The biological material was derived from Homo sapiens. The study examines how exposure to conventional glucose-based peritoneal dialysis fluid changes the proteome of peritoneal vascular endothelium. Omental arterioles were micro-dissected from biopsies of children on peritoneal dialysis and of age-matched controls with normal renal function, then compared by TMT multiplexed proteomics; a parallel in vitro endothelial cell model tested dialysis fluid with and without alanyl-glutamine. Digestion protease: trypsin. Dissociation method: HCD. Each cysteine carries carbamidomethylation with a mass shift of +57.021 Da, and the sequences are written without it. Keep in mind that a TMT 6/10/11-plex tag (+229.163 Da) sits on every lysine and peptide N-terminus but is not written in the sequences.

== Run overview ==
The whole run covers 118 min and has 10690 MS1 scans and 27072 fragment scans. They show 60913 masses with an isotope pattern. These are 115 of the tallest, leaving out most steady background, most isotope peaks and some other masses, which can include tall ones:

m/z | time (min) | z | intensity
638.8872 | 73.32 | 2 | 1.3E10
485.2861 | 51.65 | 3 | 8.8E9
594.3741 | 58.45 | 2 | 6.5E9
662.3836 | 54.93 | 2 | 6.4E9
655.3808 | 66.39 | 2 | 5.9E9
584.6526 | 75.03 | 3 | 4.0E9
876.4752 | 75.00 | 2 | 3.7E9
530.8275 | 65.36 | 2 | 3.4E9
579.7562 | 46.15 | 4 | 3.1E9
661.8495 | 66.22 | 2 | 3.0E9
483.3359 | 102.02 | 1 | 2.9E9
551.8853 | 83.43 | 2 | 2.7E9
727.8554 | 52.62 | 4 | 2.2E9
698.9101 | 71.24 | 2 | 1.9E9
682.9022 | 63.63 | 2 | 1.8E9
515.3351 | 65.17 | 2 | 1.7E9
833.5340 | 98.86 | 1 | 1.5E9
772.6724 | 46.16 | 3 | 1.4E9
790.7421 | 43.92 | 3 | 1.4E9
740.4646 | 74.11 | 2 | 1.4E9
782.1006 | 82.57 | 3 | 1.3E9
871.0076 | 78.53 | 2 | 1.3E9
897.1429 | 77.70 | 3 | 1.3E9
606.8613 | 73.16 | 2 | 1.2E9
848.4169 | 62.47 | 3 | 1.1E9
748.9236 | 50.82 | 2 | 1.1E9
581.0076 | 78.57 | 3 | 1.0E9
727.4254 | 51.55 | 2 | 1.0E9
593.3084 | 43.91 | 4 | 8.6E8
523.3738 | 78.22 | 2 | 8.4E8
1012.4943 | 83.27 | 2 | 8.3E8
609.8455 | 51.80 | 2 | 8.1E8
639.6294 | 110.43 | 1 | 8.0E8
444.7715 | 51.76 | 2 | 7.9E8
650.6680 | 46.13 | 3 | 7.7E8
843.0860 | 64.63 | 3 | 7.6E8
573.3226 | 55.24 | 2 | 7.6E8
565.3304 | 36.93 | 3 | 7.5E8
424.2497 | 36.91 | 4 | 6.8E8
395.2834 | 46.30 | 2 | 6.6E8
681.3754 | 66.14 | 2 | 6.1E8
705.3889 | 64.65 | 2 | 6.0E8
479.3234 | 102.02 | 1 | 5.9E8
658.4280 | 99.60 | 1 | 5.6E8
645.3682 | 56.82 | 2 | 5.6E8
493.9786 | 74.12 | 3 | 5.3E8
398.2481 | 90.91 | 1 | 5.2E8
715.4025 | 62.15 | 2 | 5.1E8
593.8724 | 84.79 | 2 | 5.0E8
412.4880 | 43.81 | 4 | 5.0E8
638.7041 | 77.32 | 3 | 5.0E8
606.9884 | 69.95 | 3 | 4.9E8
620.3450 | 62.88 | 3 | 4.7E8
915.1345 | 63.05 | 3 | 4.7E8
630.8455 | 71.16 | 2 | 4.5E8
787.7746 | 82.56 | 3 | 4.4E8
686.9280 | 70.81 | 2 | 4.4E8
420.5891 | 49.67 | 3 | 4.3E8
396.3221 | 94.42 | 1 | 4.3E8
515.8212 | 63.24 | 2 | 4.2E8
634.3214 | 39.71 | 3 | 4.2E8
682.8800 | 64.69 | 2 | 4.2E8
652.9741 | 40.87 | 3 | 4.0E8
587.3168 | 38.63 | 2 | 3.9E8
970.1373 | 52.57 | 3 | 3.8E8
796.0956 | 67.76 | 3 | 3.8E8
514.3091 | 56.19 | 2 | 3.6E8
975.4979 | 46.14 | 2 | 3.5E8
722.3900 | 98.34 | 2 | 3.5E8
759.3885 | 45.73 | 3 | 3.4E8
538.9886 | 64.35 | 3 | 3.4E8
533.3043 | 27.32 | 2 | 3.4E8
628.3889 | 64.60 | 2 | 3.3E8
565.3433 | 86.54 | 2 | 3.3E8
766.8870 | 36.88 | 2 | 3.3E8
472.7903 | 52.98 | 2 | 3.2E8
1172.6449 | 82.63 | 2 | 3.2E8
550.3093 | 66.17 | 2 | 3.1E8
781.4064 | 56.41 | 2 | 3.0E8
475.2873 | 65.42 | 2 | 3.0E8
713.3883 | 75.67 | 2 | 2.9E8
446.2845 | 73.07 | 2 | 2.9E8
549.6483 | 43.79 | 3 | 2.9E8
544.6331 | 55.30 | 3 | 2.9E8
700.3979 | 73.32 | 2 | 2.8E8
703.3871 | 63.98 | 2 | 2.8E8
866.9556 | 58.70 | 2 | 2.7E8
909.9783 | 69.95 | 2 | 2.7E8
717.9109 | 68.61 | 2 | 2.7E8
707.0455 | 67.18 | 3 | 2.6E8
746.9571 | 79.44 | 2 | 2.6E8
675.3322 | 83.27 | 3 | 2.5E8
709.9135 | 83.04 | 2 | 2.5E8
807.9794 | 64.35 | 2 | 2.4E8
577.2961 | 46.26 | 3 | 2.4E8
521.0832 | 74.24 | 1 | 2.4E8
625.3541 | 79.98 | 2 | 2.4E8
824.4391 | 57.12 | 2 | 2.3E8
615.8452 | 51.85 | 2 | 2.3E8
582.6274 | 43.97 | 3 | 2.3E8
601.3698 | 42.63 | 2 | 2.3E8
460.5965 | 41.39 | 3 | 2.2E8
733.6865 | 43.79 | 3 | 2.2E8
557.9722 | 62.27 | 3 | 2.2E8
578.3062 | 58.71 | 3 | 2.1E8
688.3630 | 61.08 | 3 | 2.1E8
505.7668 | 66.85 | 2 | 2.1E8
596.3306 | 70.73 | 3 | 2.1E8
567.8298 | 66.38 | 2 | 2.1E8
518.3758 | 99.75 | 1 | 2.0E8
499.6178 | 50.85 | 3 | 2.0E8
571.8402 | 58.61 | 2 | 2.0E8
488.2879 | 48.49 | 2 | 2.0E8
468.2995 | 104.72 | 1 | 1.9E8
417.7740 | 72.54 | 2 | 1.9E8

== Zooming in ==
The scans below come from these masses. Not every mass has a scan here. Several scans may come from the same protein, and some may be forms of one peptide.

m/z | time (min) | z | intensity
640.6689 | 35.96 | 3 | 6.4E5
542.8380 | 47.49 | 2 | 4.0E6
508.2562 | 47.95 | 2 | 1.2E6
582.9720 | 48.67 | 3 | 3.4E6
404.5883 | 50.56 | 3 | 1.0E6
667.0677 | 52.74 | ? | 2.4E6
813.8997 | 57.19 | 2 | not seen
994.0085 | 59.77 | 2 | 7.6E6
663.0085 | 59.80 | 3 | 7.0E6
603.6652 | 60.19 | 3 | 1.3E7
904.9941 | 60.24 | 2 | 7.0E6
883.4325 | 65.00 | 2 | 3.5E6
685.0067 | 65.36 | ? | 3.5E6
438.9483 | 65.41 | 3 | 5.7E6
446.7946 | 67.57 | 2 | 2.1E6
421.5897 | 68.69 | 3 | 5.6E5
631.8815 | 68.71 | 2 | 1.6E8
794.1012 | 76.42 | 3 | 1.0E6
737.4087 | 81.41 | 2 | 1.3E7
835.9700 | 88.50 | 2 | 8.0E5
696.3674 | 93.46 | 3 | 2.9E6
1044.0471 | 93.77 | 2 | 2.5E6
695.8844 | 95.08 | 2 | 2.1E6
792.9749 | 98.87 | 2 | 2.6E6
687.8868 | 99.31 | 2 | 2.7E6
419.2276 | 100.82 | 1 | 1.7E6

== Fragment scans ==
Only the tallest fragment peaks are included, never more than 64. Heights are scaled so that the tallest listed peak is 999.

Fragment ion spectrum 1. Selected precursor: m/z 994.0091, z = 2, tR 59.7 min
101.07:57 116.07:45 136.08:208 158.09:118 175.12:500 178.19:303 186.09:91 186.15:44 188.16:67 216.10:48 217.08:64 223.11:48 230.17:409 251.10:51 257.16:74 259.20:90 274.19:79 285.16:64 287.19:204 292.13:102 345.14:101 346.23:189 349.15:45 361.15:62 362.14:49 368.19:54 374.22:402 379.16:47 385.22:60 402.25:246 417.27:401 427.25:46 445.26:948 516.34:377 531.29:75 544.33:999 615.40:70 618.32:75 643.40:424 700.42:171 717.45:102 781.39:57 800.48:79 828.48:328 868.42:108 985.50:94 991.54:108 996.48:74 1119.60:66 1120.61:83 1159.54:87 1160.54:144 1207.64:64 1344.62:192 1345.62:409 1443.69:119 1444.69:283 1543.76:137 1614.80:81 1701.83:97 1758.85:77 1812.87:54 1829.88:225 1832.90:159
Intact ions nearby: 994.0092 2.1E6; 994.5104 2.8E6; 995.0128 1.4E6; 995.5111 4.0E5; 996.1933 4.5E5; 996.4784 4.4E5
Peak identities: [(101.07, "imm Q"), (136.08, "imm Y"), (158.09, "y1-NH3"), (175.12, "y1"), (186.09, "GQ internal"), (216.10, "QS internal"), (217.08, "SE internal"), (223.11, "SY-CO internal"), (230.17, "intact tag"), (251.10, "SY internal"), (257.16, "y2-NH3"), (259.20, "a1"), (274.19, "y2"), (285.16, "VGQ internal"), (287.19, "b1"), (292.13, "QY internal"), (345.14, "SEQ internal"), (346.23, "a2"), (349.15, "GQY internal"), (361.15, "YQS-H2O internal"), (374.22, "b2"), (379.16, "YQS internal"), (385.22, "y3-NH3"), (402.25, "y3"), (417.27, "a3"), (427.25, "b3-H2O"), (445.26, "b3"), (516.34, "a4"), (531.29, "y4"), (544.33, "b4"), (615.40, "a5"), (618.32, "y5"), (643.40, "b5"), (700.42, "b6"), (781.39, "y6"), (800.48, "a7"), (828.48, "b7"), (868.42, "y7"), (985.50, "precursor-NH3++"), (991.54, "b8"), (996.48, "y8"), (1119.60, "b9"), (1120.61, "b9 M+1"), (1159.54, "y9"), (1344.62, "y11"), (1443.69, "y12")]
Best hit: GSAVVGQYQSYSEQVR
Assignment confidence: very high, 99%
Could also be: nothing close

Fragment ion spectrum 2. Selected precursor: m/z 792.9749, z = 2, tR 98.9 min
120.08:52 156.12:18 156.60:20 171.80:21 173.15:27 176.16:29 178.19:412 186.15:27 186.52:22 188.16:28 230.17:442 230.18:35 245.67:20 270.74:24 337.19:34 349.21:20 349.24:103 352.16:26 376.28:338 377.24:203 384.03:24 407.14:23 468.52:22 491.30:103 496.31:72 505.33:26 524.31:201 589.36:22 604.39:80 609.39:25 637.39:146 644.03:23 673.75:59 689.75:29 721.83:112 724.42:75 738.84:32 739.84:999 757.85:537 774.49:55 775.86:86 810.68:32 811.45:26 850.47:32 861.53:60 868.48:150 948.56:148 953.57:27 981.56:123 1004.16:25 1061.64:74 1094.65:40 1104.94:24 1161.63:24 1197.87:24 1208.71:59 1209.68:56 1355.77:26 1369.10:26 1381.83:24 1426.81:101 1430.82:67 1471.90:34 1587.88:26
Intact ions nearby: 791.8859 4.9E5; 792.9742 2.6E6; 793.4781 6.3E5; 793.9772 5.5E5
Peak identities: [(120.08, "imm F"), (230.17, "intact tag"), (349.24, "a1"), (376.28, "y1"), (377.24, "b1"), (491.30, "y2"), (496.31, "a2"), (524.31, "b2"), (604.39, "y3"), (609.39, "a3"), (637.39, "b3"), (724.42, "b4"), (774.49, "y5"), (811.45, "b5"), (850.47, "b6-H2O"), (861.53, "y6"), (868.48, "b6"), (948.56, "y7"), (953.57, "a7"), (981.56, "b7"), (1061.64, "y8"), (1094.65, "b8"), (1208.71, "y9"), (1209.68, "b9")]
Best hit: FFLSSGLIDK
Assignment confidence: very high, 99%
Could also be: nothing close

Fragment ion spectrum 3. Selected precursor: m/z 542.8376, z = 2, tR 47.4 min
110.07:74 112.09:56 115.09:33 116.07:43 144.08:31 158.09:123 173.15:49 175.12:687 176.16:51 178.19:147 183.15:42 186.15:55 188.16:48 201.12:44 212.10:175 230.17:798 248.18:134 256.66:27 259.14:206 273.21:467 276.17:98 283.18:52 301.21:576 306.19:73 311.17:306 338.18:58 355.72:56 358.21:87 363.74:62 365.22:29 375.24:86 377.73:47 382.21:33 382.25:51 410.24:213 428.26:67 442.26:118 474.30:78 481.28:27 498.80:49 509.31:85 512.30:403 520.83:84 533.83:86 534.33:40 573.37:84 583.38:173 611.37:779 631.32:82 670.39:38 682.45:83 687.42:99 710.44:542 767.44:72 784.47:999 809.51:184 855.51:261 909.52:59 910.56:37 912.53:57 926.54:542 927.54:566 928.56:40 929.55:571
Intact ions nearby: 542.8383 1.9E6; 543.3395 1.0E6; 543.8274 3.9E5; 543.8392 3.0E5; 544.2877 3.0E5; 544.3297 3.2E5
Peak identities: [(112.09, "imm R-NH3"), (158.09, "y1-NH3"), (175.12, "y1"), (201.12, "VT internal"), (212.10, "PN internal"), (230.17, "intact tag"), (259.14, "y2-NH3"), (273.21, "a1"), (276.17, "y2"), (301.21, "b1"), (311.17, "PNV internal"), (358.21, "y3-NH3"), (375.24, "y3"), (410.24, "PNVV internal"), (474.30, "y4"), (509.31, "PNVVV internal"), (512.30, "b3"), (533.83, "precursor-H2O++"), (534.33, "precursor-NH3++"), (573.37, "y5"), (583.38, "a4"), (611.37, "b4"), (670.39, "y6-NH3"), (682.45, "a5"), (687.42, "y6"), (710.44, "b5"), (767.44, "y7-NH3"), (784.47, "y7"), (809.51, "b6"), (910.56, "b7")]
Best hit: APNVVVTR
Assignment confidence: very high, 99%
Could also be: nothing close

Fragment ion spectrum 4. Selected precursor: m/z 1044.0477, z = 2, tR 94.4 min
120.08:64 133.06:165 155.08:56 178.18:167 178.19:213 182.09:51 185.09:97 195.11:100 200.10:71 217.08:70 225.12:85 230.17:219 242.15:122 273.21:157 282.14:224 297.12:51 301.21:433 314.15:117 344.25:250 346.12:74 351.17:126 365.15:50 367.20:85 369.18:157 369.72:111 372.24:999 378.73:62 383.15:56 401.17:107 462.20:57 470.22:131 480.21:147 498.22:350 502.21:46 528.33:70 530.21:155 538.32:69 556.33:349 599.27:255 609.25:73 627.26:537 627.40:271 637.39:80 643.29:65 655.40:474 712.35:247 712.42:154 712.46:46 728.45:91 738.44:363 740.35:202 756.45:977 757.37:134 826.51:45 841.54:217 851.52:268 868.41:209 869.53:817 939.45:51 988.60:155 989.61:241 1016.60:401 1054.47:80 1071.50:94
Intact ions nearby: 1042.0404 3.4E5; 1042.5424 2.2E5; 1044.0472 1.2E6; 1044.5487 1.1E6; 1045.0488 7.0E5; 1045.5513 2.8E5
Peak identities: [(120.08, "imm F"), (133.06, "y1"), (185.09, "PS internal"), (195.11, "PP internal"), (200.10, "QA internal"), (217.08, "SE internal"), (230.17, "intact tag"), (242.15, "LQ internal"), (273.21, "a1"), (282.14, "PPS internal"), (301.21, "b1"), (314.15, "y3-H2O"), (344.25, "a2"), (346.12, "SEE internal"), (369.18, "PPSS internal"), (372.24, "b2"), (401.17, "PSSE internal"), (498.22, "PPSSE internal"), (528.33, "a4"), (530.21, "PSSEE internal"), (538.32, "b4-H2O"), (556.33, "b4"), (627.26, "PPSSEE internal"), (627.40, "a5"), (637.39, "b5-H2O"), (643.29, "PSSEEL internal"), (655.40, "b5"), (728.45, "a6"), (738.44, "b6-H2O"), (756.45, "b6"), (841.54, "a7"), (851.52, "b7-H2O"), (869.53, "b7"), (988.60, "a8"), (1016.60, "b8"), (1054.47, "y10-NH3"), (1071.50, "y10")]
Best hit: AAPSVTLFPPSSEELQAN
Assignment confidence: high, 90%
Could also be: nothing close

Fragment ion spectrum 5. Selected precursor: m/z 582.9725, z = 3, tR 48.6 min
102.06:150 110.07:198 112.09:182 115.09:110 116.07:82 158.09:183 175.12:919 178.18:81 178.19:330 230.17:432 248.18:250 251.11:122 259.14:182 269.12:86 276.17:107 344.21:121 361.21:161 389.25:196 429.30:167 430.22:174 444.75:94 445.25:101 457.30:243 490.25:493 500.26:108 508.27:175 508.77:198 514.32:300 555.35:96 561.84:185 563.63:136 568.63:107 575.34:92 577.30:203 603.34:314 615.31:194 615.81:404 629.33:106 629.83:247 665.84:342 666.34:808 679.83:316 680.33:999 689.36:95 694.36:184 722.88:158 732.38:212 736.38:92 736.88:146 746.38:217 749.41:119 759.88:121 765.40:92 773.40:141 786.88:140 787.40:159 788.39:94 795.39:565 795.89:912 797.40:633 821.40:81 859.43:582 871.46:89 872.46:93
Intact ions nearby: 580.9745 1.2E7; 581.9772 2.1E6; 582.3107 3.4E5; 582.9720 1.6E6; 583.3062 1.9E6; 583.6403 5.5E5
Peak identities: [(102.06, "imm E"), (112.09, "imm R-NH3"), (158.09, "y1-NH3"), (175.12, "y1"), (230.17, "intact tag"), (259.14, "y2-NH3"), (276.17, "y2"), (361.21, "b1"), (389.25, "y3"), (430.22, "y8++"), (444.75, "b5++"), (445.25, "b5++ M+1"), (490.25, "b2"), (508.27, "y9++"), (508.77, "y9++ M+1"), (575.34, "a3"), (603.34, "b3"), (615.31, "b9++"), (629.33, "y11++"), (679.83, "b10++"), (689.36, "y6"), (732.38, "b4"), (736.38, "b11++"), (736.88, "b11++ M+1"), (746.38, "y7"), (859.43, "y8"), (871.46, "b5-NH3"), (872.46, "b5-NH3 M+1")]
Best hit: MELERP[Oxidation]GGNEITR
Assignment confidence: high, 90%
Could also be: nothing close

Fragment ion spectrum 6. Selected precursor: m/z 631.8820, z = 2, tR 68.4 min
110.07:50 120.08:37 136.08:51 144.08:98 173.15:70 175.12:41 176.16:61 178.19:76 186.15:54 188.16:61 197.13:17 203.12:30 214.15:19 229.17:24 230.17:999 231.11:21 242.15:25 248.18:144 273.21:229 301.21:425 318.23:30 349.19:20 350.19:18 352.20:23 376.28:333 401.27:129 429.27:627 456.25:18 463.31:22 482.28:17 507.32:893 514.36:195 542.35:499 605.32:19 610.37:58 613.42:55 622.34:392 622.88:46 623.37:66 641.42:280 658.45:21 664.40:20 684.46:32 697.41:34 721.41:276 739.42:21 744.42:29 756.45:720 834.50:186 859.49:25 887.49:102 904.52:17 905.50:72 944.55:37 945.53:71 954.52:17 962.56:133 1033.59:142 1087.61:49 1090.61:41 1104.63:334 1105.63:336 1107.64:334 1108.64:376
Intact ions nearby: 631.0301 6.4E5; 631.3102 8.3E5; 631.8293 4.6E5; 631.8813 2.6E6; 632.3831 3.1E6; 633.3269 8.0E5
Peak identities: [(214.15, "QL-CO internal"), (230.17, "intact tag"), (242.15, "QL internal"), (273.21, "a1"), (301.21, "b1"), (352.20, "y4-H2O++"), (376.28, "y1"), (401.27, "a2"), (429.27, "b2"), (456.25, "QLVD internal"), (507.32, "y2"), (514.36, "a3"), (542.35, "b3"), (605.32, "y3-NH3"), (613.42, "a4"), (622.34, "y3"), (622.88, "precursor-H2O++"), (623.37, "precursor-NH3++"), (641.42, "b4"), (721.41, "y4"), (739.42, "b5-NH3"), (756.45, "b5"), (834.50, "y5"), (859.49, "a6"), (887.49, "b6"), (944.55, "y6-H2O"), (945.53, "y6-NH3"), (962.56, "y6")]
Best hit: AQLVDMK
Assignment confidence: very high, 99%
Could also be: nothing close

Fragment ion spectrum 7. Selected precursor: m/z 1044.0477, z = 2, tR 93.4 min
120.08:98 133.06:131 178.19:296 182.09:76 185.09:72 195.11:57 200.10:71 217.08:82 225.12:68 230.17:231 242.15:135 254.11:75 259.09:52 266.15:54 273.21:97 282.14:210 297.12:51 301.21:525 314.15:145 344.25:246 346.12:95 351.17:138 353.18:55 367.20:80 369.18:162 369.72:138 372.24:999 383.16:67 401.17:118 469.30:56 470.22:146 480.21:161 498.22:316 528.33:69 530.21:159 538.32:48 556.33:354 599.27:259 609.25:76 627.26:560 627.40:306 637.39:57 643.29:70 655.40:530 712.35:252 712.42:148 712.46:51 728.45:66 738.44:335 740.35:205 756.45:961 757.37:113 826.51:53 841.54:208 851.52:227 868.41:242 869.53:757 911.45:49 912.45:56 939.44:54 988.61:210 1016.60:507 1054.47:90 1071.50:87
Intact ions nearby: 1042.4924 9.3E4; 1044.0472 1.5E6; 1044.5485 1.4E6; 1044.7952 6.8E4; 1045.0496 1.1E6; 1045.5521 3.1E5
The same precursor as scan 4. Shared peaks include that scan's b2, b4, b5, b6, b7, b8, y1 and y10.
Peak identities: [(120.08, "imm F"), (133.06, "y1"), (185.09, "PS internal"), (195.11, "PP internal"), (200.10, "QA internal"), (217.08, "SE internal"), (230.17, "intact tag"), (242.15, "LQ internal"), (259.09, "EE internal"), (273.21, "a1"), (282.14, "PPS internal"), (301.21, "b1"), (314.15, "y3-H2O"), (344.25, "a2"), (346.12, "SEE internal"), (369.18, "PPSS internal"), (372.24, "b2"), (401.17, "PSSE internal"), (469.30, "b3"), (498.22, "PPSSE internal"), (528.33, "a4"), (530.21, "PSSEE internal"), (538.32, "b4-H2O"), (556.33, "b4"), (627.26, "PPSSEE internal"), (627.40, "a5"), (637.39, "b5-H2O"), (643.29, "PSSEEL internal"), (655.40, "b5"), (728.45, "a6"), (738.44, "b6-H2O"), (756.45, "b6"), (841.54, "a7"), (851.52, "b7-H2O"), (869.53, "b7"), (988.61, "a8"), (1016.60, "b8"), (1054.47, "y10-NH3"), (1071.50, "y10")]
Best hit: AAPSVTLFPPSSEELQAN
Assignment confidence: very high, 99%
Could also be: nothing close

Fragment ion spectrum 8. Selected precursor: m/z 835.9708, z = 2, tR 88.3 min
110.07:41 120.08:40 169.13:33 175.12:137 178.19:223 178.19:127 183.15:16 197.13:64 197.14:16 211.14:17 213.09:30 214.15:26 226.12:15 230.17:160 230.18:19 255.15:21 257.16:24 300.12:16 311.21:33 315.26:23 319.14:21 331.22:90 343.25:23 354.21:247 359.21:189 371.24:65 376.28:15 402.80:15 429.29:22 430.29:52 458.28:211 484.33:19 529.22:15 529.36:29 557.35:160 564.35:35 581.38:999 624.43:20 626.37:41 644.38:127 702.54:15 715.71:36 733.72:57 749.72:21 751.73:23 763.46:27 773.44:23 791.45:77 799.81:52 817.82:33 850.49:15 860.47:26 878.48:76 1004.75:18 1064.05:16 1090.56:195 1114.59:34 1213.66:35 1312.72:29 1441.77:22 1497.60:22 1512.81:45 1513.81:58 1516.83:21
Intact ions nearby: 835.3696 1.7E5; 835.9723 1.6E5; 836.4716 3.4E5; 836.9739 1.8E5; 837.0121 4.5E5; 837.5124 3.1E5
Peak identities: [(120.08, "imm F"), (169.13, "PV-CO internal"), (175.12, "y1"), (183.15, "PL-CO internal"), (197.13, "PV internal"), (211.14, "PL internal"), (213.09, "PD internal"), (230.17, "intact tag"), (257.16, "y2-NH3"), (300.12, "SPD internal"), (331.22, "a1"), (354.21, "y3-NH3"), (359.21, "b1"), (371.24, "y3"), (430.29, "a2"), (458.28, "b2"), (484.33, "y4"), (529.36, "a3"), (557.35, "b3"), (564.35, "y5-NH3"), (581.38, "y5"), (626.37, "b4-H2O"), (644.38, "b4"), (763.46, "a5"), (773.44, "b5-H2O"), (791.45, "b5"), (850.49, "a6"), (860.47, "b6-H2O"), (878.48, "b6"), (1090.56, "b8"), (1114.59, "y10"), (1213.66, "y11"), (1312.72, "y12")]
Best hit: EVVSFSPDPLPVR
Assignment confidence: very high, 99%
Could also be: nothing close

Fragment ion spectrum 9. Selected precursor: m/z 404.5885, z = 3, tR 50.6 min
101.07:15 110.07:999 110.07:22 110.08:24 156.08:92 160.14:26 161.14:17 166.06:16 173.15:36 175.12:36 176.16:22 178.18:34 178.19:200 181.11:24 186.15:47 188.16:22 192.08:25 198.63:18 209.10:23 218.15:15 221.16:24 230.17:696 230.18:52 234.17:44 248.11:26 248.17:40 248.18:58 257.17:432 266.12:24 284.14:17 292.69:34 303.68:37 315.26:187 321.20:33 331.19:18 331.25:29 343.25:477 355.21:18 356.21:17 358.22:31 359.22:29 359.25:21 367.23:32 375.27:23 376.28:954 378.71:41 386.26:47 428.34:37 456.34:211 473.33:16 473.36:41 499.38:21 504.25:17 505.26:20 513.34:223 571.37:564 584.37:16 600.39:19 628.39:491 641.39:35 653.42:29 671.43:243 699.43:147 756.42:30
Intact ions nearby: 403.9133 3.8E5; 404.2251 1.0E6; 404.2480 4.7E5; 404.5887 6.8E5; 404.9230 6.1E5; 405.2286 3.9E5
Peak identities: [(110.07, "imm H"), (181.11, "AH-CO internal"), (209.10, "AH internal"), (230.17, "intact tag"), (257.17, "y2++"), (266.12, "GAH internal"), (292.69, "y3++"), (315.26, "a1"), (321.20, "y4++"), (343.25, "b1"), (359.25, "y1-NH3"), (376.28, "y1"), (378.71, "y5++"), (428.34, "a2"), (456.34, "b2"), (513.34, "y2"), (571.37, "b3"), (584.37, "y3"), (600.39, "a4"), (628.39, "b4"), (641.39, "y4"), (671.43, "a5"), (699.43, "b5"), (756.42, "y5")]
Best hit: LIDGAHK
Assignment confidence: very high, 99%
Could also be: nothing close

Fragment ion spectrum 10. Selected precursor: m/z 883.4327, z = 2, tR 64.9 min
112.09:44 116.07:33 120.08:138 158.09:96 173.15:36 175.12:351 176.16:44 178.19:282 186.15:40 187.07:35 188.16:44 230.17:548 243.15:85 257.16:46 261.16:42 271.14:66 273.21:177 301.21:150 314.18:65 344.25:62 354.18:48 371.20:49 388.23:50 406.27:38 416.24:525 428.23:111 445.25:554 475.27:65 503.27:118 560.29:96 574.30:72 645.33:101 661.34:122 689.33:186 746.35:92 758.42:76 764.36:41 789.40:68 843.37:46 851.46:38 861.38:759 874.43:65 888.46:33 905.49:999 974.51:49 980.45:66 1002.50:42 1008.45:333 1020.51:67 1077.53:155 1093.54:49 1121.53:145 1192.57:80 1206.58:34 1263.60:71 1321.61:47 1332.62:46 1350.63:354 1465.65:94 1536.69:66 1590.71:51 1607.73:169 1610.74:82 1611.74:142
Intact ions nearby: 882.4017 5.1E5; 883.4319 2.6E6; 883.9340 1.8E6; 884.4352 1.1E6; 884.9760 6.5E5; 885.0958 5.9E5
Peak identities: [(112.09, "imm R-NH3"), (120.08, "imm F"), (158.09, "y1-NH3"), (175.12, "y1"), (187.07, "GE internal"), (230.17, "intact tag"), (257.16, "y2-NH3"), (261.16, "FL internal"), (271.14, "GGGV internal"), (273.21, "a1"), (301.21, "b1"), (314.18, "y3-NH3"), (371.20, "y4-NH3"), (388.23, "y4"), (416.24, "b2"), (428.23, "y5-NH3"), (445.25, "y5"), (475.27, "a3"), (503.27, "b3"), (560.29, "b4"), (574.30, "y6"), (645.33, "y7"), (661.34, "a5"), (689.33, "b5"), (746.35, "b6"), (758.42, "y8"), (843.37, "b7-H2O"), (861.38, "b7"), (874.43, "precursor-H2O++"), (888.46, "y9-NH3"), (905.49, "y9"), (980.45, "a8"), (1002.50, "y10-H2O"), (1008.45, "b8"), (1020.51, "y10"), (1077.53, "y11"), (1093.54, "a9"), (1121.53, "b9"), (1192.57, "b10"), (1206.58, "y12"), (1263.60, "y13"), (1321.61, "b11"), (1332.62, "y14-H2O"), (1350.63, "y14"), (1465.65, "y15")]
Best hit: ADSGEGDFLAEGGGVR
Assignment confidence: very high, 99%
Could also be: nothing close

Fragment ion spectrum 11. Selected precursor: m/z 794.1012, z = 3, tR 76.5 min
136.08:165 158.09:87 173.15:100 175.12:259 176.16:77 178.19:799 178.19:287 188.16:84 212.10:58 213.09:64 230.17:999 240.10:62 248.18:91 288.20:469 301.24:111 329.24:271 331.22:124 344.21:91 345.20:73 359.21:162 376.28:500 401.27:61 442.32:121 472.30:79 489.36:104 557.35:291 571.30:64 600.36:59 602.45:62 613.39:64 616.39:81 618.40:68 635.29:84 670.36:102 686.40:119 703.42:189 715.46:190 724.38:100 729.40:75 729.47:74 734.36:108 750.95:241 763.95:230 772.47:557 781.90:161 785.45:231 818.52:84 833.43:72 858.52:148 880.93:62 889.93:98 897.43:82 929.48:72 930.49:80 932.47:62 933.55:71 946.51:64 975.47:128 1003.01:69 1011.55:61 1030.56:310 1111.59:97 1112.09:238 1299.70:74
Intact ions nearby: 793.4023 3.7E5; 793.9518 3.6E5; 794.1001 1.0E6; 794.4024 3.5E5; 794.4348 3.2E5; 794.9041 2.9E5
Peak identities: [(230.17, "intact tag"), (331.22, "a1"), (359.21, "b1"), (376.28, "y1"), (472.30, "b2"), (489.36, "y2"), (600.36, "b3"), (602.45, "y3"), (703.42, "y8++"), (724.38, "b8++"), (729.40, "b4"), (781.90, "b9++"), (818.52, "y5"), (880.93, "b11-H2O++"), (889.93, "b11++"), (933.55, "y6"), (975.47, "b6"), (1003.01, "b13++"), (1011.55, "y13++"), (1030.56, "y7-H2O")]
Best hit: ELQEMDKDDESLIK
Assignment confidence: very high, 99%
Could also be: nothing close
Probably mixed in: M[Oxidation]EEVYLPDNINEGQVQVR [z=3] - y1 175.12, b3 635.29, y6 686.40, b4 734.36, b5 897.43, y8 929.48

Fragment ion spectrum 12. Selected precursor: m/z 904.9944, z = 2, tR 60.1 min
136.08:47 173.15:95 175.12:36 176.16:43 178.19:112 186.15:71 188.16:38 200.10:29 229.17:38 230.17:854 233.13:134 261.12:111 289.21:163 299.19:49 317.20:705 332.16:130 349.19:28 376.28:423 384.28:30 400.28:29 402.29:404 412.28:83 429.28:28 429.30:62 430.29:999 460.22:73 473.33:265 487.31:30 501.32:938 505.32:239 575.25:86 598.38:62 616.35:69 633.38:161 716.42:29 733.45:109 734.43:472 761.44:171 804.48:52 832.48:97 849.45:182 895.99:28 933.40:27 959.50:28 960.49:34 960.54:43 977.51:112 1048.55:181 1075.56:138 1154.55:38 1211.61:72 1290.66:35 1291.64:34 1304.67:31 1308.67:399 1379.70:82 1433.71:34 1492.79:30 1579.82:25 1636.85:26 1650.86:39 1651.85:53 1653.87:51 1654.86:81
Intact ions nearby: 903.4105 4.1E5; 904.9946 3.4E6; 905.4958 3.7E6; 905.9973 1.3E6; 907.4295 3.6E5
Peak identities: [(136.08, "imm Y"), (200.10, "AQ internal"), (230.17, "intact tag"), (233.13, "PY-CO internal"), (261.12, "PY internal"), (289.21, "a1"), (317.20, "b1"), (332.16, "APY internal"), (376.28, "y1"), (402.29, "a2"), (412.28, "b2-H2O"), (430.29, "b2"), (460.22, "PYAQ internal"), (473.33, "a3"), (487.31, "y2-H2O"), (501.32, "b3"), (505.32, "y2"), (575.25, "PYAQD internal"), (598.38, "b4"), (616.35, "y3-NH3"), (633.38, "y3"), (716.42, "y4-H2O"), (733.45, "a5"), (734.43, "y4"), (761.44, "b5"), (804.48, "a6"), (832.48, "b6"), (849.45, "y5"), (895.99, "precursor-H2O++"), (959.50, "y6-H2O"), (960.49, "y6-NH3"), (960.54, "b7"), (977.51, "y6"), (1048.55, "y7"), (1075.56, "b8"), (1211.61, "y8"), (1290.66, "y9-H2O"), (1291.64, "y9-NH3"), (1304.67, "b10"), (1308.67, "y9"), (1379.70, "y10"), (1433.71, "b11"), (1492.79, "y11")]
Best hit: SLAPYAQDTQEK
Assignment confidence: very high, 99%
Could also be: nothing close

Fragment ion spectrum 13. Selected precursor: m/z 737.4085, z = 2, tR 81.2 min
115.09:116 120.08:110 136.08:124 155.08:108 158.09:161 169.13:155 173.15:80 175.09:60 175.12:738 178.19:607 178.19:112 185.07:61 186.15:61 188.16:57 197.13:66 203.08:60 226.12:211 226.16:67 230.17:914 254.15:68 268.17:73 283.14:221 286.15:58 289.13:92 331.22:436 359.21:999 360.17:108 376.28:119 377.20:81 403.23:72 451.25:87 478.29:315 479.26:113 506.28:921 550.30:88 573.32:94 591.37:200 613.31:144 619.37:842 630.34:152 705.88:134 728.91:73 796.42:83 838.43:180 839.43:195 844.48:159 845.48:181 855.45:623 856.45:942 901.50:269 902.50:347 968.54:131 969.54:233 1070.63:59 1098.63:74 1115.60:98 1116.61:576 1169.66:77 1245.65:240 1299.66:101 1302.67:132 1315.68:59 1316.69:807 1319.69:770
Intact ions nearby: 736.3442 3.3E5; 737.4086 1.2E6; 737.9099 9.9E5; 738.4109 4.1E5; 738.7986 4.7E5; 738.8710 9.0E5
Peak identities: [(120.08, "imm F"), (155.08, "GP internal"), (158.09, "y1-NH3"), (169.13, "PV-CO internal"), (175.09, "AM-CO internal"), (175.12, "y1"), (197.13, "PV internal"), (203.08, "AM internal"), (226.12, "PQ internal"), (230.17, "intact tag"), (254.15, "GPV internal"), (268.17, "PVA internal"), (283.14, "PQG internal"), (289.13, "y2-NH3"), (331.22, "a1"), (359.21, "b1"), (360.17, "y3-NH3"), (377.20, "y3"), (478.29, "a2"), (479.26, "PQGPV internal"), (506.28, "b2"), (550.30, "PQGPVA internal"), (573.32, "y5"), (591.37, "a3"), (613.31, "y6-NH3"), (619.37, "b3"), (630.34, "y6"), (838.43, "y8-NH3"), (844.48, "b5"), (855.45, "y8"), (901.50, "b6"), (968.54, "y9"), (1115.60, "y10")]
Best hit: EFLPQGPVAMR
Assignment confidence: very high, 99%
Could also be: nothing close

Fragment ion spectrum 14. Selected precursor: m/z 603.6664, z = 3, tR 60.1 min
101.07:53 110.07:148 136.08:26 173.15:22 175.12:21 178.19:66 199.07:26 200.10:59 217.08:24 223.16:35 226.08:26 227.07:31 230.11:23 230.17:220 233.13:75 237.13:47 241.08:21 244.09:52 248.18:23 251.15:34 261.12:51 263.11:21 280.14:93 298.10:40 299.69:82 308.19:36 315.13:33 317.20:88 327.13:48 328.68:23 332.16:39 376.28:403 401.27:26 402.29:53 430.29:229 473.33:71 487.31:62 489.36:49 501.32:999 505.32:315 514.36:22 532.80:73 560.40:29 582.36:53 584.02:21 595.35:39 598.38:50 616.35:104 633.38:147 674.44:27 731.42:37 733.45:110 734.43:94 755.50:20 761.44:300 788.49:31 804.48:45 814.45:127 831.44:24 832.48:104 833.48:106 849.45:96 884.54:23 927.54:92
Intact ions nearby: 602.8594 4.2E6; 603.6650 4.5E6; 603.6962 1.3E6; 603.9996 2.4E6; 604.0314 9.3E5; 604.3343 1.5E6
The same neutral mass as scan 12, in a different charge state and at about the same time. The peaks in common include scan 12's b4, b5, b6, y1, y2, y3, y4 and y5.
Peak identities: [(101.07, "imm Q"), (136.08, "imm Y"), (199.07, "DT-H2O internal"), (200.10, "AQ internal"), (217.08, "DT internal"), (230.11, "TQ internal"), (230.17, "intact tag"), (233.13, "PY-CO internal"), (244.09, "QD internal"), (261.12, "PY internal"), (308.19, "y3-H2O++"), (315.13, "AQD internal"), (317.20, "b1"), (332.16, "APY internal"), (376.28, "y1"), (402.29, "a2"), (430.29, "b2"), (473.33, "a3"), (487.31, "y2-H2O"), (501.32, "b3"), (505.32, "y2"), (598.38, "b4"), (616.35, "y3-NH3"), (633.38, "y3"), (733.45, "a5"), (734.43, "y4"), (761.44, "b5"), (804.48, "a6"), (831.44, "y5-H2O"), (832.48, "b6"), (833.48, "b6 M+1"), (849.45, "y5")]
Best hit: SLAPYAQDTQEK
Assignment confidence: very high, 99%
Could also be: nothing close

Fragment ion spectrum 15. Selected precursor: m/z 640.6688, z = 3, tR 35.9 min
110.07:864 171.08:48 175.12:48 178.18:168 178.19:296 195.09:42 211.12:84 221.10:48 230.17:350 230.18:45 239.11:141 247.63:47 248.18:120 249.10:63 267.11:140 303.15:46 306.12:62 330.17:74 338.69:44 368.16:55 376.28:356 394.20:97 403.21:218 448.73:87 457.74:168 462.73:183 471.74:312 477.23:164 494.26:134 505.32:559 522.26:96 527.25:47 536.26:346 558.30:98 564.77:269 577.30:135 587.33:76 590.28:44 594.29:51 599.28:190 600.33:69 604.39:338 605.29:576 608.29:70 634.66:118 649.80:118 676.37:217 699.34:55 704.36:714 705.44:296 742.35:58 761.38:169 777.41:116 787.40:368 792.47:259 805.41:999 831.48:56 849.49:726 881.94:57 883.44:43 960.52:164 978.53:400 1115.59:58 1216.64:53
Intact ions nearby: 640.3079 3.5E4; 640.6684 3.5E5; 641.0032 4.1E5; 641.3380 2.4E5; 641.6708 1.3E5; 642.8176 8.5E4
Peak identities: [(110.07, "imm H"), (211.12, "TH-CO internal"), (221.10, "TH-H2O internal"), (230.17, "intact tag"), (239.11, "TH internal"), (249.10, "HE-H2O internal"), (267.11, "HE internal"), (368.16, "THE internal"), (376.28, "y1"), (462.73, "b6-H2O++"), (471.74, "b6++"), (477.23, "b2"), (505.32, "y2"), (527.25, "b7-H2O++"), (536.26, "b7++"), (558.30, "y8++"), (564.77, "b8++"), (577.30, "a3"), (599.28, "b9-H2O++"), (604.39, "y3"), (605.29, "b3"), (608.29, "b9++"), (634.66, "precursor-H2O+++"), (649.80, "b10-H2O++"), (676.37, "a4"), (699.34, "b11-H2O++"), (704.36, "b4"), (705.44, "y4"), (777.41, "a5"), (787.40, "b5-H2O"), (792.47, "y5"), (805.41, "b5"), (831.48, "y6-H2O"), (849.49, "y6"), (960.52, "y7-H2O"), (978.53, "y7"), (1115.59, "y8"), (1216.64, "y9")]
Best hit: SCQVTHEGSTVEK
Assignment confidence: very high, 99%
Could also be: nothing close

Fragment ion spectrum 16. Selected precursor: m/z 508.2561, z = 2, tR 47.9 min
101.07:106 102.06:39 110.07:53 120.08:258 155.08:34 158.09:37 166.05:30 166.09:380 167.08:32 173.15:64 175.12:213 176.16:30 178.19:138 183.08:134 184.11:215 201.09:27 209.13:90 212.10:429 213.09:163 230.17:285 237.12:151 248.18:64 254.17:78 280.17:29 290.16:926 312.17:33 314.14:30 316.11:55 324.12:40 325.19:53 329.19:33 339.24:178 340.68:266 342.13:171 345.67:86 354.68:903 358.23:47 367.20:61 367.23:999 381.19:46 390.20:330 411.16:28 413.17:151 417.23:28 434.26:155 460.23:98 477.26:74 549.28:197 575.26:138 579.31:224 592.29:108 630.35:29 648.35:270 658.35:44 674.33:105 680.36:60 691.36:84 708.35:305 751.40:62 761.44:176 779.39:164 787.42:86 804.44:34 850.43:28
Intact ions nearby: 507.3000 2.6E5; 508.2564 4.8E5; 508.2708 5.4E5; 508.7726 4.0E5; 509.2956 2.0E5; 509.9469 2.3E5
Peak identities: [(102.06, "imm E"), (110.07, "imm H"), (120.08, "imm F"), (166.09, "y1"), (183.08, "EA-H2O internal"), (201.09, "EA internal"), (213.09, "PD internal"), (230.17, "intact tag"), (237.12, "y2"), (316.11, "DEA internal"), (324.12, "PDE-H2O internal"), (339.24, "a1"), (342.13, "PDE internal"), (345.67, "b4-H2O++"), (354.68, "b4++"), (367.23, "b1"), (381.19, "b5-H2O++"), (390.20, "b5++"), (413.17, "PDEA internal"), (579.31, "b3"), (680.36, "a4"), (708.35, "b4"), (751.40, "a5"), (779.39, "b5"), (850.43, "b6")]
Best hit: HPDEAAF
Assignment confidence: high, 90%
Could also be: nothing close

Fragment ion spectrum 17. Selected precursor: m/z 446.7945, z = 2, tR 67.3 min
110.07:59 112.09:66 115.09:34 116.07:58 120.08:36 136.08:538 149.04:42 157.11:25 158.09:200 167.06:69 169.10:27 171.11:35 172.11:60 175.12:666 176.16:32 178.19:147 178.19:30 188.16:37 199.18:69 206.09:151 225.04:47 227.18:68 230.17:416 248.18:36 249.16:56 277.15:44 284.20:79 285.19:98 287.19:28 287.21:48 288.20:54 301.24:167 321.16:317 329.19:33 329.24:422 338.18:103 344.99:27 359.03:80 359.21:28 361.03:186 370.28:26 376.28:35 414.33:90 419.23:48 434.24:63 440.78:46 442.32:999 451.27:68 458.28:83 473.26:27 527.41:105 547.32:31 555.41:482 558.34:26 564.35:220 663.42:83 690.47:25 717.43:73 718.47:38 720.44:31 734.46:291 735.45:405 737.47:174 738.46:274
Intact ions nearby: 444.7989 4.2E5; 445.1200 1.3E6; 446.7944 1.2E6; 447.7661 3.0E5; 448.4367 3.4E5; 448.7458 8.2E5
Peak identities: none
Best hit: unknown

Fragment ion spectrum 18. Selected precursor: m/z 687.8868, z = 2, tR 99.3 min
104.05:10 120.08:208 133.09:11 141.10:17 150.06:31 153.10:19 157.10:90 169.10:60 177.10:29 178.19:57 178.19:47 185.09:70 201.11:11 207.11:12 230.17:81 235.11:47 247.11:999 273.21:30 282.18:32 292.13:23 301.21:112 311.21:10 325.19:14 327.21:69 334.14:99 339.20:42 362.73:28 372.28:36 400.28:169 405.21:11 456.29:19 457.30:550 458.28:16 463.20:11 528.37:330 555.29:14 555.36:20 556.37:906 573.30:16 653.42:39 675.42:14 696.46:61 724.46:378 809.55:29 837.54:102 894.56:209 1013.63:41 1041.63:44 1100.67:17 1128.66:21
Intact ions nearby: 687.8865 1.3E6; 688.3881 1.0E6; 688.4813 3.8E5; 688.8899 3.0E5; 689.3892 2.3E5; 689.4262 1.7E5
Peak identities: [(104.05, "imm M"), (120.08, "imm F"), (141.10, "PA-CO internal"), (150.06, "y1"), (157.10, "VG internal"), (169.10, "PA internal"), (185.09, "SP internal"), (207.11, "FS-CO internal"), (230.17, "intact tag"), (235.11, "FS internal"), (247.11, "y2"), (273.21, "a1"), (282.18, "PAL internal"), (292.13, "GFS internal"), (301.21, "b1"), (325.19, "GVPA internal"), (334.14, "y3"), (339.20, "PALG internal"), (372.28, "a2"), (400.28, "b2"), (405.21, "LGFS internal"), (457.30, "b3"), (463.20, "y4-H2O"), (528.37, "a4"), (556.37, "b4"), (573.30, "PALGFS internal"), (653.42, "b5"), (696.46, "a6"), (724.46, "b6"), (809.55, "a7"), (837.54, "b7"), (894.56, "b8"), (1013.63, "a9"), (1041.63, "b9"), (1100.67, "a10"), (1128.66, "b10")]
Best hit: AVGVPALGFSPM
Assignment confidence: very high, 99%
Could also be: nothing close

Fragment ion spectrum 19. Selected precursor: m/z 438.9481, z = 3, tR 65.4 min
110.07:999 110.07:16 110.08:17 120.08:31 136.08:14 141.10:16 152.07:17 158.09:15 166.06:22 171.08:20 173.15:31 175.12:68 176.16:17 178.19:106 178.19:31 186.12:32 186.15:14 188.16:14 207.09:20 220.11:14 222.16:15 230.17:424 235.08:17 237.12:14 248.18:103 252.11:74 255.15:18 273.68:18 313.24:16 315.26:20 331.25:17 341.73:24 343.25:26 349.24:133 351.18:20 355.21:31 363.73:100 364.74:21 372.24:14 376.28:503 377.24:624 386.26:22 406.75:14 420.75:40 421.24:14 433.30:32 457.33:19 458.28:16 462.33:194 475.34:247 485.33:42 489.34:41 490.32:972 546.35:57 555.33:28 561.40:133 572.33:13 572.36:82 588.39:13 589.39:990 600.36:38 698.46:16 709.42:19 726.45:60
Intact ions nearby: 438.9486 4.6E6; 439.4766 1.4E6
Peak identities: [(110.07, "imm H"), (120.08, "imm F"), (230.17, "intact tag"), (252.11, "HN internal"), (349.24, "a1"), (351.18, "VHN internal"), (355.21, "y4-NH3++"), (363.73, "b4++"), (376.28, "y1"), (377.24, "b1"), (420.75, "b5++"), (457.33, "y2-H2O"), (462.33, "a2"), (475.34, "y2"), (490.32, "b2"), (561.40, "a3"), (572.36, "y3-NH3"), (589.39, "b3"), (698.46, "a4"), (709.42, "y4-NH3"), (726.45, "b4")]
Best hit: FLVHNVK
Assignment confidence: very high, 99%
Could also be: nothing close

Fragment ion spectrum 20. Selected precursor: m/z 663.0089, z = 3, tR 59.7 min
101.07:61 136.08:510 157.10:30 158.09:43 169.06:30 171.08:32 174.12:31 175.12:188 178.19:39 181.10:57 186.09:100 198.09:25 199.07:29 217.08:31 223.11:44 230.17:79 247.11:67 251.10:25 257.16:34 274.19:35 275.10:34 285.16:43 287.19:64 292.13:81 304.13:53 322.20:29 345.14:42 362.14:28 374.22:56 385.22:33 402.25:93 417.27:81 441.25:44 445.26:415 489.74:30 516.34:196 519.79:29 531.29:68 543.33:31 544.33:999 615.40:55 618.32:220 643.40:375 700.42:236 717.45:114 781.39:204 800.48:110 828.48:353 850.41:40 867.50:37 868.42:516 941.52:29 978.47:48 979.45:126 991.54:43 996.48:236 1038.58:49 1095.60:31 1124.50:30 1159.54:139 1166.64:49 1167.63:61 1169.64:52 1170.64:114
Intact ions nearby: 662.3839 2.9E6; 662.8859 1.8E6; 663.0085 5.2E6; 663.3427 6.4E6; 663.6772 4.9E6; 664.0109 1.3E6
The same neutral mass as scan 1, at another charge and at about the same time. The peaks in common include that scan's y2, y3, y4, y5, y6, y7, y8 and y9.
Peak identities: [(101.07, "imm Q"), (136.08, "imm Y"), (157.10, "VG internal"), (158.09, "y1-NH3"), (175.12, "y1"), (186.09, "GQ internal"), (199.07, "SE-H2O internal"), (217.08, "SE internal"), (223.11, "SY-CO internal"), (230.17, "intact tag"), (251.10, "SY internal"), (257.16, "y2-NH3"), (274.19, "y2"), (285.16, "VGQ internal"), (287.19, "b1"), (292.13, "QY internal"), (345.14, "SEQ internal"), (374.22, "b2"), (385.22, "y3-NH3"), (402.25, "y3"), (417.27, "a3"), (445.26, "b3"), (489.74, "y8-H2O++"), (516.34, "a4"), (531.29, "y4"), (544.33, "b4"), (615.40, "a5"), (618.32, "y5"), (643.40, "b5"), (700.42, "b6"), (781.39, "y6"), (800.48, "a7"), (828.48, "b7"), (850.41, "y7-H2O"), (868.42, "y7"), (978.47, "y8-H2O"), (979.45, "y8-NH3"), (991.54, "b8"), (996.48, "y8"), (1159.54, "y9")]
Best hit: GSAVVGQYQSYSEQVR
Assignment confidence: very high, 99%
Could also be: nothing close

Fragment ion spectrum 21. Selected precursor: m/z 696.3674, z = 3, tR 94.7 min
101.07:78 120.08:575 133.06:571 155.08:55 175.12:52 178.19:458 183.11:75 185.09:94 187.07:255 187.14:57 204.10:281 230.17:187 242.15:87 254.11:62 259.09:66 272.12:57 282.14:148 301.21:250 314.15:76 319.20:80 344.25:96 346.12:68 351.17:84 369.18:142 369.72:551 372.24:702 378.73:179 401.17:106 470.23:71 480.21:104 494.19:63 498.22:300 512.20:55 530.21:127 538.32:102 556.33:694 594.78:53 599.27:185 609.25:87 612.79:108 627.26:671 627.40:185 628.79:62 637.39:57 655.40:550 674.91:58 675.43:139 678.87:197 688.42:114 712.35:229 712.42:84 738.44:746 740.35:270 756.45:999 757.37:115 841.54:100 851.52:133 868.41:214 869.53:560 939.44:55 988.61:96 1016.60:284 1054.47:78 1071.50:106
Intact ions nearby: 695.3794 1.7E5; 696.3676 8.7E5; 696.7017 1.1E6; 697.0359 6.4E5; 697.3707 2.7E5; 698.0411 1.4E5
Same neutral mass as scan 4, at another charge and at about the same time. Shared peaks include that scan's b2, b4, b5, b6, b7, b8, y1 and y10.
Peak identities: [(101.07, "imm Q"), (120.08, "imm F"), (133.06, "y1"), (185.09, "PS internal"), (187.07, "y2-NH3"), (204.10, "y2"), (230.17, "intact tag"), (242.15, "LQ internal"), (254.11, "PSS-H2O internal"), (259.09, "EE internal"), (272.12, "PSS internal"), (282.14, "PPS internal"), (301.21, "b1"), (314.15, "y3-H2O"), (344.25, "a2"), (346.12, "SEE internal"), (369.18, "PPSS internal"), (372.24, "b2"), (401.17, "PSSE internal"), (498.22, "PPSSE internal"), (530.21, "PSSEE internal"), (538.32, "b4-H2O"), (556.33, "b4"), (627.26, "PPSSEE internal"), (627.40, "a5"), (637.39, "b5-H2O"), (655.40, "b5"), (738.44, "b6-H2O"), (756.45, "b6"), (841.54, "a7"), (851.52, "b7-H2O"), (869.53, "b7"), (988.61, "a8"), (1016.60, "b8"), (1054.47, "y10-NH3"), (1071.50, "y10")]
Best hit: AAPSVTLFPPSSEELQAN
Assignment confidence: very high, 99%
Could also be: nothing close

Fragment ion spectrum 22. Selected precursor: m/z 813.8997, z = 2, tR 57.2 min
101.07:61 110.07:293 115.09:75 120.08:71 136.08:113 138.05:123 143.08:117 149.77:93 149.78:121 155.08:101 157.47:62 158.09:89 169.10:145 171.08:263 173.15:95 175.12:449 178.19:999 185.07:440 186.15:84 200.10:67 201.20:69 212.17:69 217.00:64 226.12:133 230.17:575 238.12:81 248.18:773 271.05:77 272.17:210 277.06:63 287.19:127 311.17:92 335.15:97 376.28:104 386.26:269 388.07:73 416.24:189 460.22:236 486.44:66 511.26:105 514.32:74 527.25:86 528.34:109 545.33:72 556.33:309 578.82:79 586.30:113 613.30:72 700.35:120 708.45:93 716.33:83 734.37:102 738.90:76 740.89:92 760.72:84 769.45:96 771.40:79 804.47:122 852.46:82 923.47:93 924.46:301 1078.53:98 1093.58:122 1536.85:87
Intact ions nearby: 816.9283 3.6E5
Peak identities: none
Best hit: unassigned

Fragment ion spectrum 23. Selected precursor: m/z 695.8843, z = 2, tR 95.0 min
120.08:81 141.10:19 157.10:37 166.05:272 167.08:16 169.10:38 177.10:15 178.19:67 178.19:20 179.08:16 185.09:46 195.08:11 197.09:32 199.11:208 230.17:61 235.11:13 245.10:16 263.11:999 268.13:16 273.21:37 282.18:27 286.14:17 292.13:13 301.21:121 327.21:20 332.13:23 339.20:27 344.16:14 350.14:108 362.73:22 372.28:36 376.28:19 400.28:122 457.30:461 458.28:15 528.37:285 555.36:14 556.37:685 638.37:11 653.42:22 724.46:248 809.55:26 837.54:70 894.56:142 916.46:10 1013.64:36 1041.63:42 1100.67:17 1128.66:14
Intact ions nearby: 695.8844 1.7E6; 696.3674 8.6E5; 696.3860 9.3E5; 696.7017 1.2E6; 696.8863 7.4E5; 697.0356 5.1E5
Against scan 18, the neutral mass is about 16.00 Da heavier. Recurring here: scan 18's b3, b4, b5, b6, b7, b8, b9 and b10. Shifted by that mass: scan 18's y1 to 166.05, y2 to 263.11, y3 to 350.14.
Peak identities: [(120.08, "imm F"), (141.10, "PA-CO internal"), (157.10, "VG internal"), (166.05, "y1"), (167.08, "SP-H2O internal"), (169.10, "PA internal"), (185.09, "SP internal"), (199.11, "y2-CH4SO"), (230.17, "intact tag"), (235.11, "FS internal"), (245.10, "y2-H2O"), (263.11, "y2"), (273.21, "a1"), (282.18, "PAL internal"), (286.14, "y3-CH4SO"), (292.13, "GFS internal"), (301.21, "b1"), (332.13, "y3-H2O"), (339.20, "PALG internal"), (350.14, "y3"), (372.28, "a2"), (400.28, "b2"), (457.30, "b3"), (528.37, "a4"), (556.37, "b4"), (653.42, "b5"), (724.46, "b6"), (809.55, "a7"), (837.54, "b7"), (894.56, "b8"), (916.46, "y9-H2O"), (1013.64, "a9"), (1041.63, "b9"), (1100.67, "a10"), (1128.66, "b10")]
Best hit: AVGVPALGFSPM[Oxidation]
Assignment confidence: high, 95%
Could also be: nothing close

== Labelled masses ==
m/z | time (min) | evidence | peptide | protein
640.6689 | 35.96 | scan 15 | SCQVTHEGSTVEK | IGLC2 (or a close relative)
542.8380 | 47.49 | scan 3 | APNVVVTR | ARHGDIB
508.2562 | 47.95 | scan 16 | HPDEAAF | FGA
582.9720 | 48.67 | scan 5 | MELERP[Oxidation]GGNEITR | FGA
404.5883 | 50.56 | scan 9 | LIDGAHK | GSTM1 (or a close relative)
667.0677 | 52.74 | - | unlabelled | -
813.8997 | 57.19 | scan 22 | unlabelled | -
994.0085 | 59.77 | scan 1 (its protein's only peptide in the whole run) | GSAVVGQYQSYSEQVR | H6PD (rests on one peptide)
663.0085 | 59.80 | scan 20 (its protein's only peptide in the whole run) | GSAVVGQYQSYSEQVR | H6PD (rests on one peptide)
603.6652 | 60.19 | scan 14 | SLAPYAQDTQEK | APOA4
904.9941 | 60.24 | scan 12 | SLAPYAQDTQEK | APOA4
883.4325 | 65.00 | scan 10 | ADSGEGDFLAEGGGVR | FGA
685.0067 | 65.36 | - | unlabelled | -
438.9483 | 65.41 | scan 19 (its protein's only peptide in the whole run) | FLVHNVK | RPL32 (rests on one peptide)
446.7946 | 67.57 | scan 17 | unlabelled | -
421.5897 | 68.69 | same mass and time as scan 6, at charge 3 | AQLVDMK | FGA
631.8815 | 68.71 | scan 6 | AQLVDMK | FGA
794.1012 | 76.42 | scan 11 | ELQEMDKDDESLIK | ARHGDIB
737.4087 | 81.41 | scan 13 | EFLPQGPVAMR | AUH
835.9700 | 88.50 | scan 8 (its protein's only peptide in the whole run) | EVVSFSPDPLPVR | ENGASE (rests on one peptide)
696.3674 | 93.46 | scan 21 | AAPSVTLFPPSSEELQAN | IGLC2 (or a close relative)
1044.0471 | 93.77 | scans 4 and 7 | AAPSVTLFPPSSEELQAN | IGLC2 (or a close relative)
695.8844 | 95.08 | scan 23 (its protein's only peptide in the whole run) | AVGVPALGFSPM[Oxidation] | ACY1 (rests on one peptide)
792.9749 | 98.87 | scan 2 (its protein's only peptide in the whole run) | FFLSSGLIDK | TMEM43 (rests on one peptide)
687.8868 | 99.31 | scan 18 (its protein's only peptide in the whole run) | AVGVPALGFSPM | ACY1 (rests on one peptide)
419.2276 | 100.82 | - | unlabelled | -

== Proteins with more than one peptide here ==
- Scans 3 and 11: 2 peptides of Rho GDP-dissociation inhibitor 2 (ARHGDIB, P52566). These scans cover residues 34-47 and 64-71 of its 201 residues.
- Scans 4, 7, 15 and 21: 2 peptides of Immunoglobulin lambda constant 2 (IGLC2, P0DOY2). These scans cover residues 5-22 and 86-98 of its 106 residues. Each could also come from a close relative.
- Scans 5, 6, 10 and 16: 4 peptides of Fibrinogen alpha chain (FGA, P02671). These scans cover residues 20-35, 161-167, 259-271 and 513-519 of its 866 residues.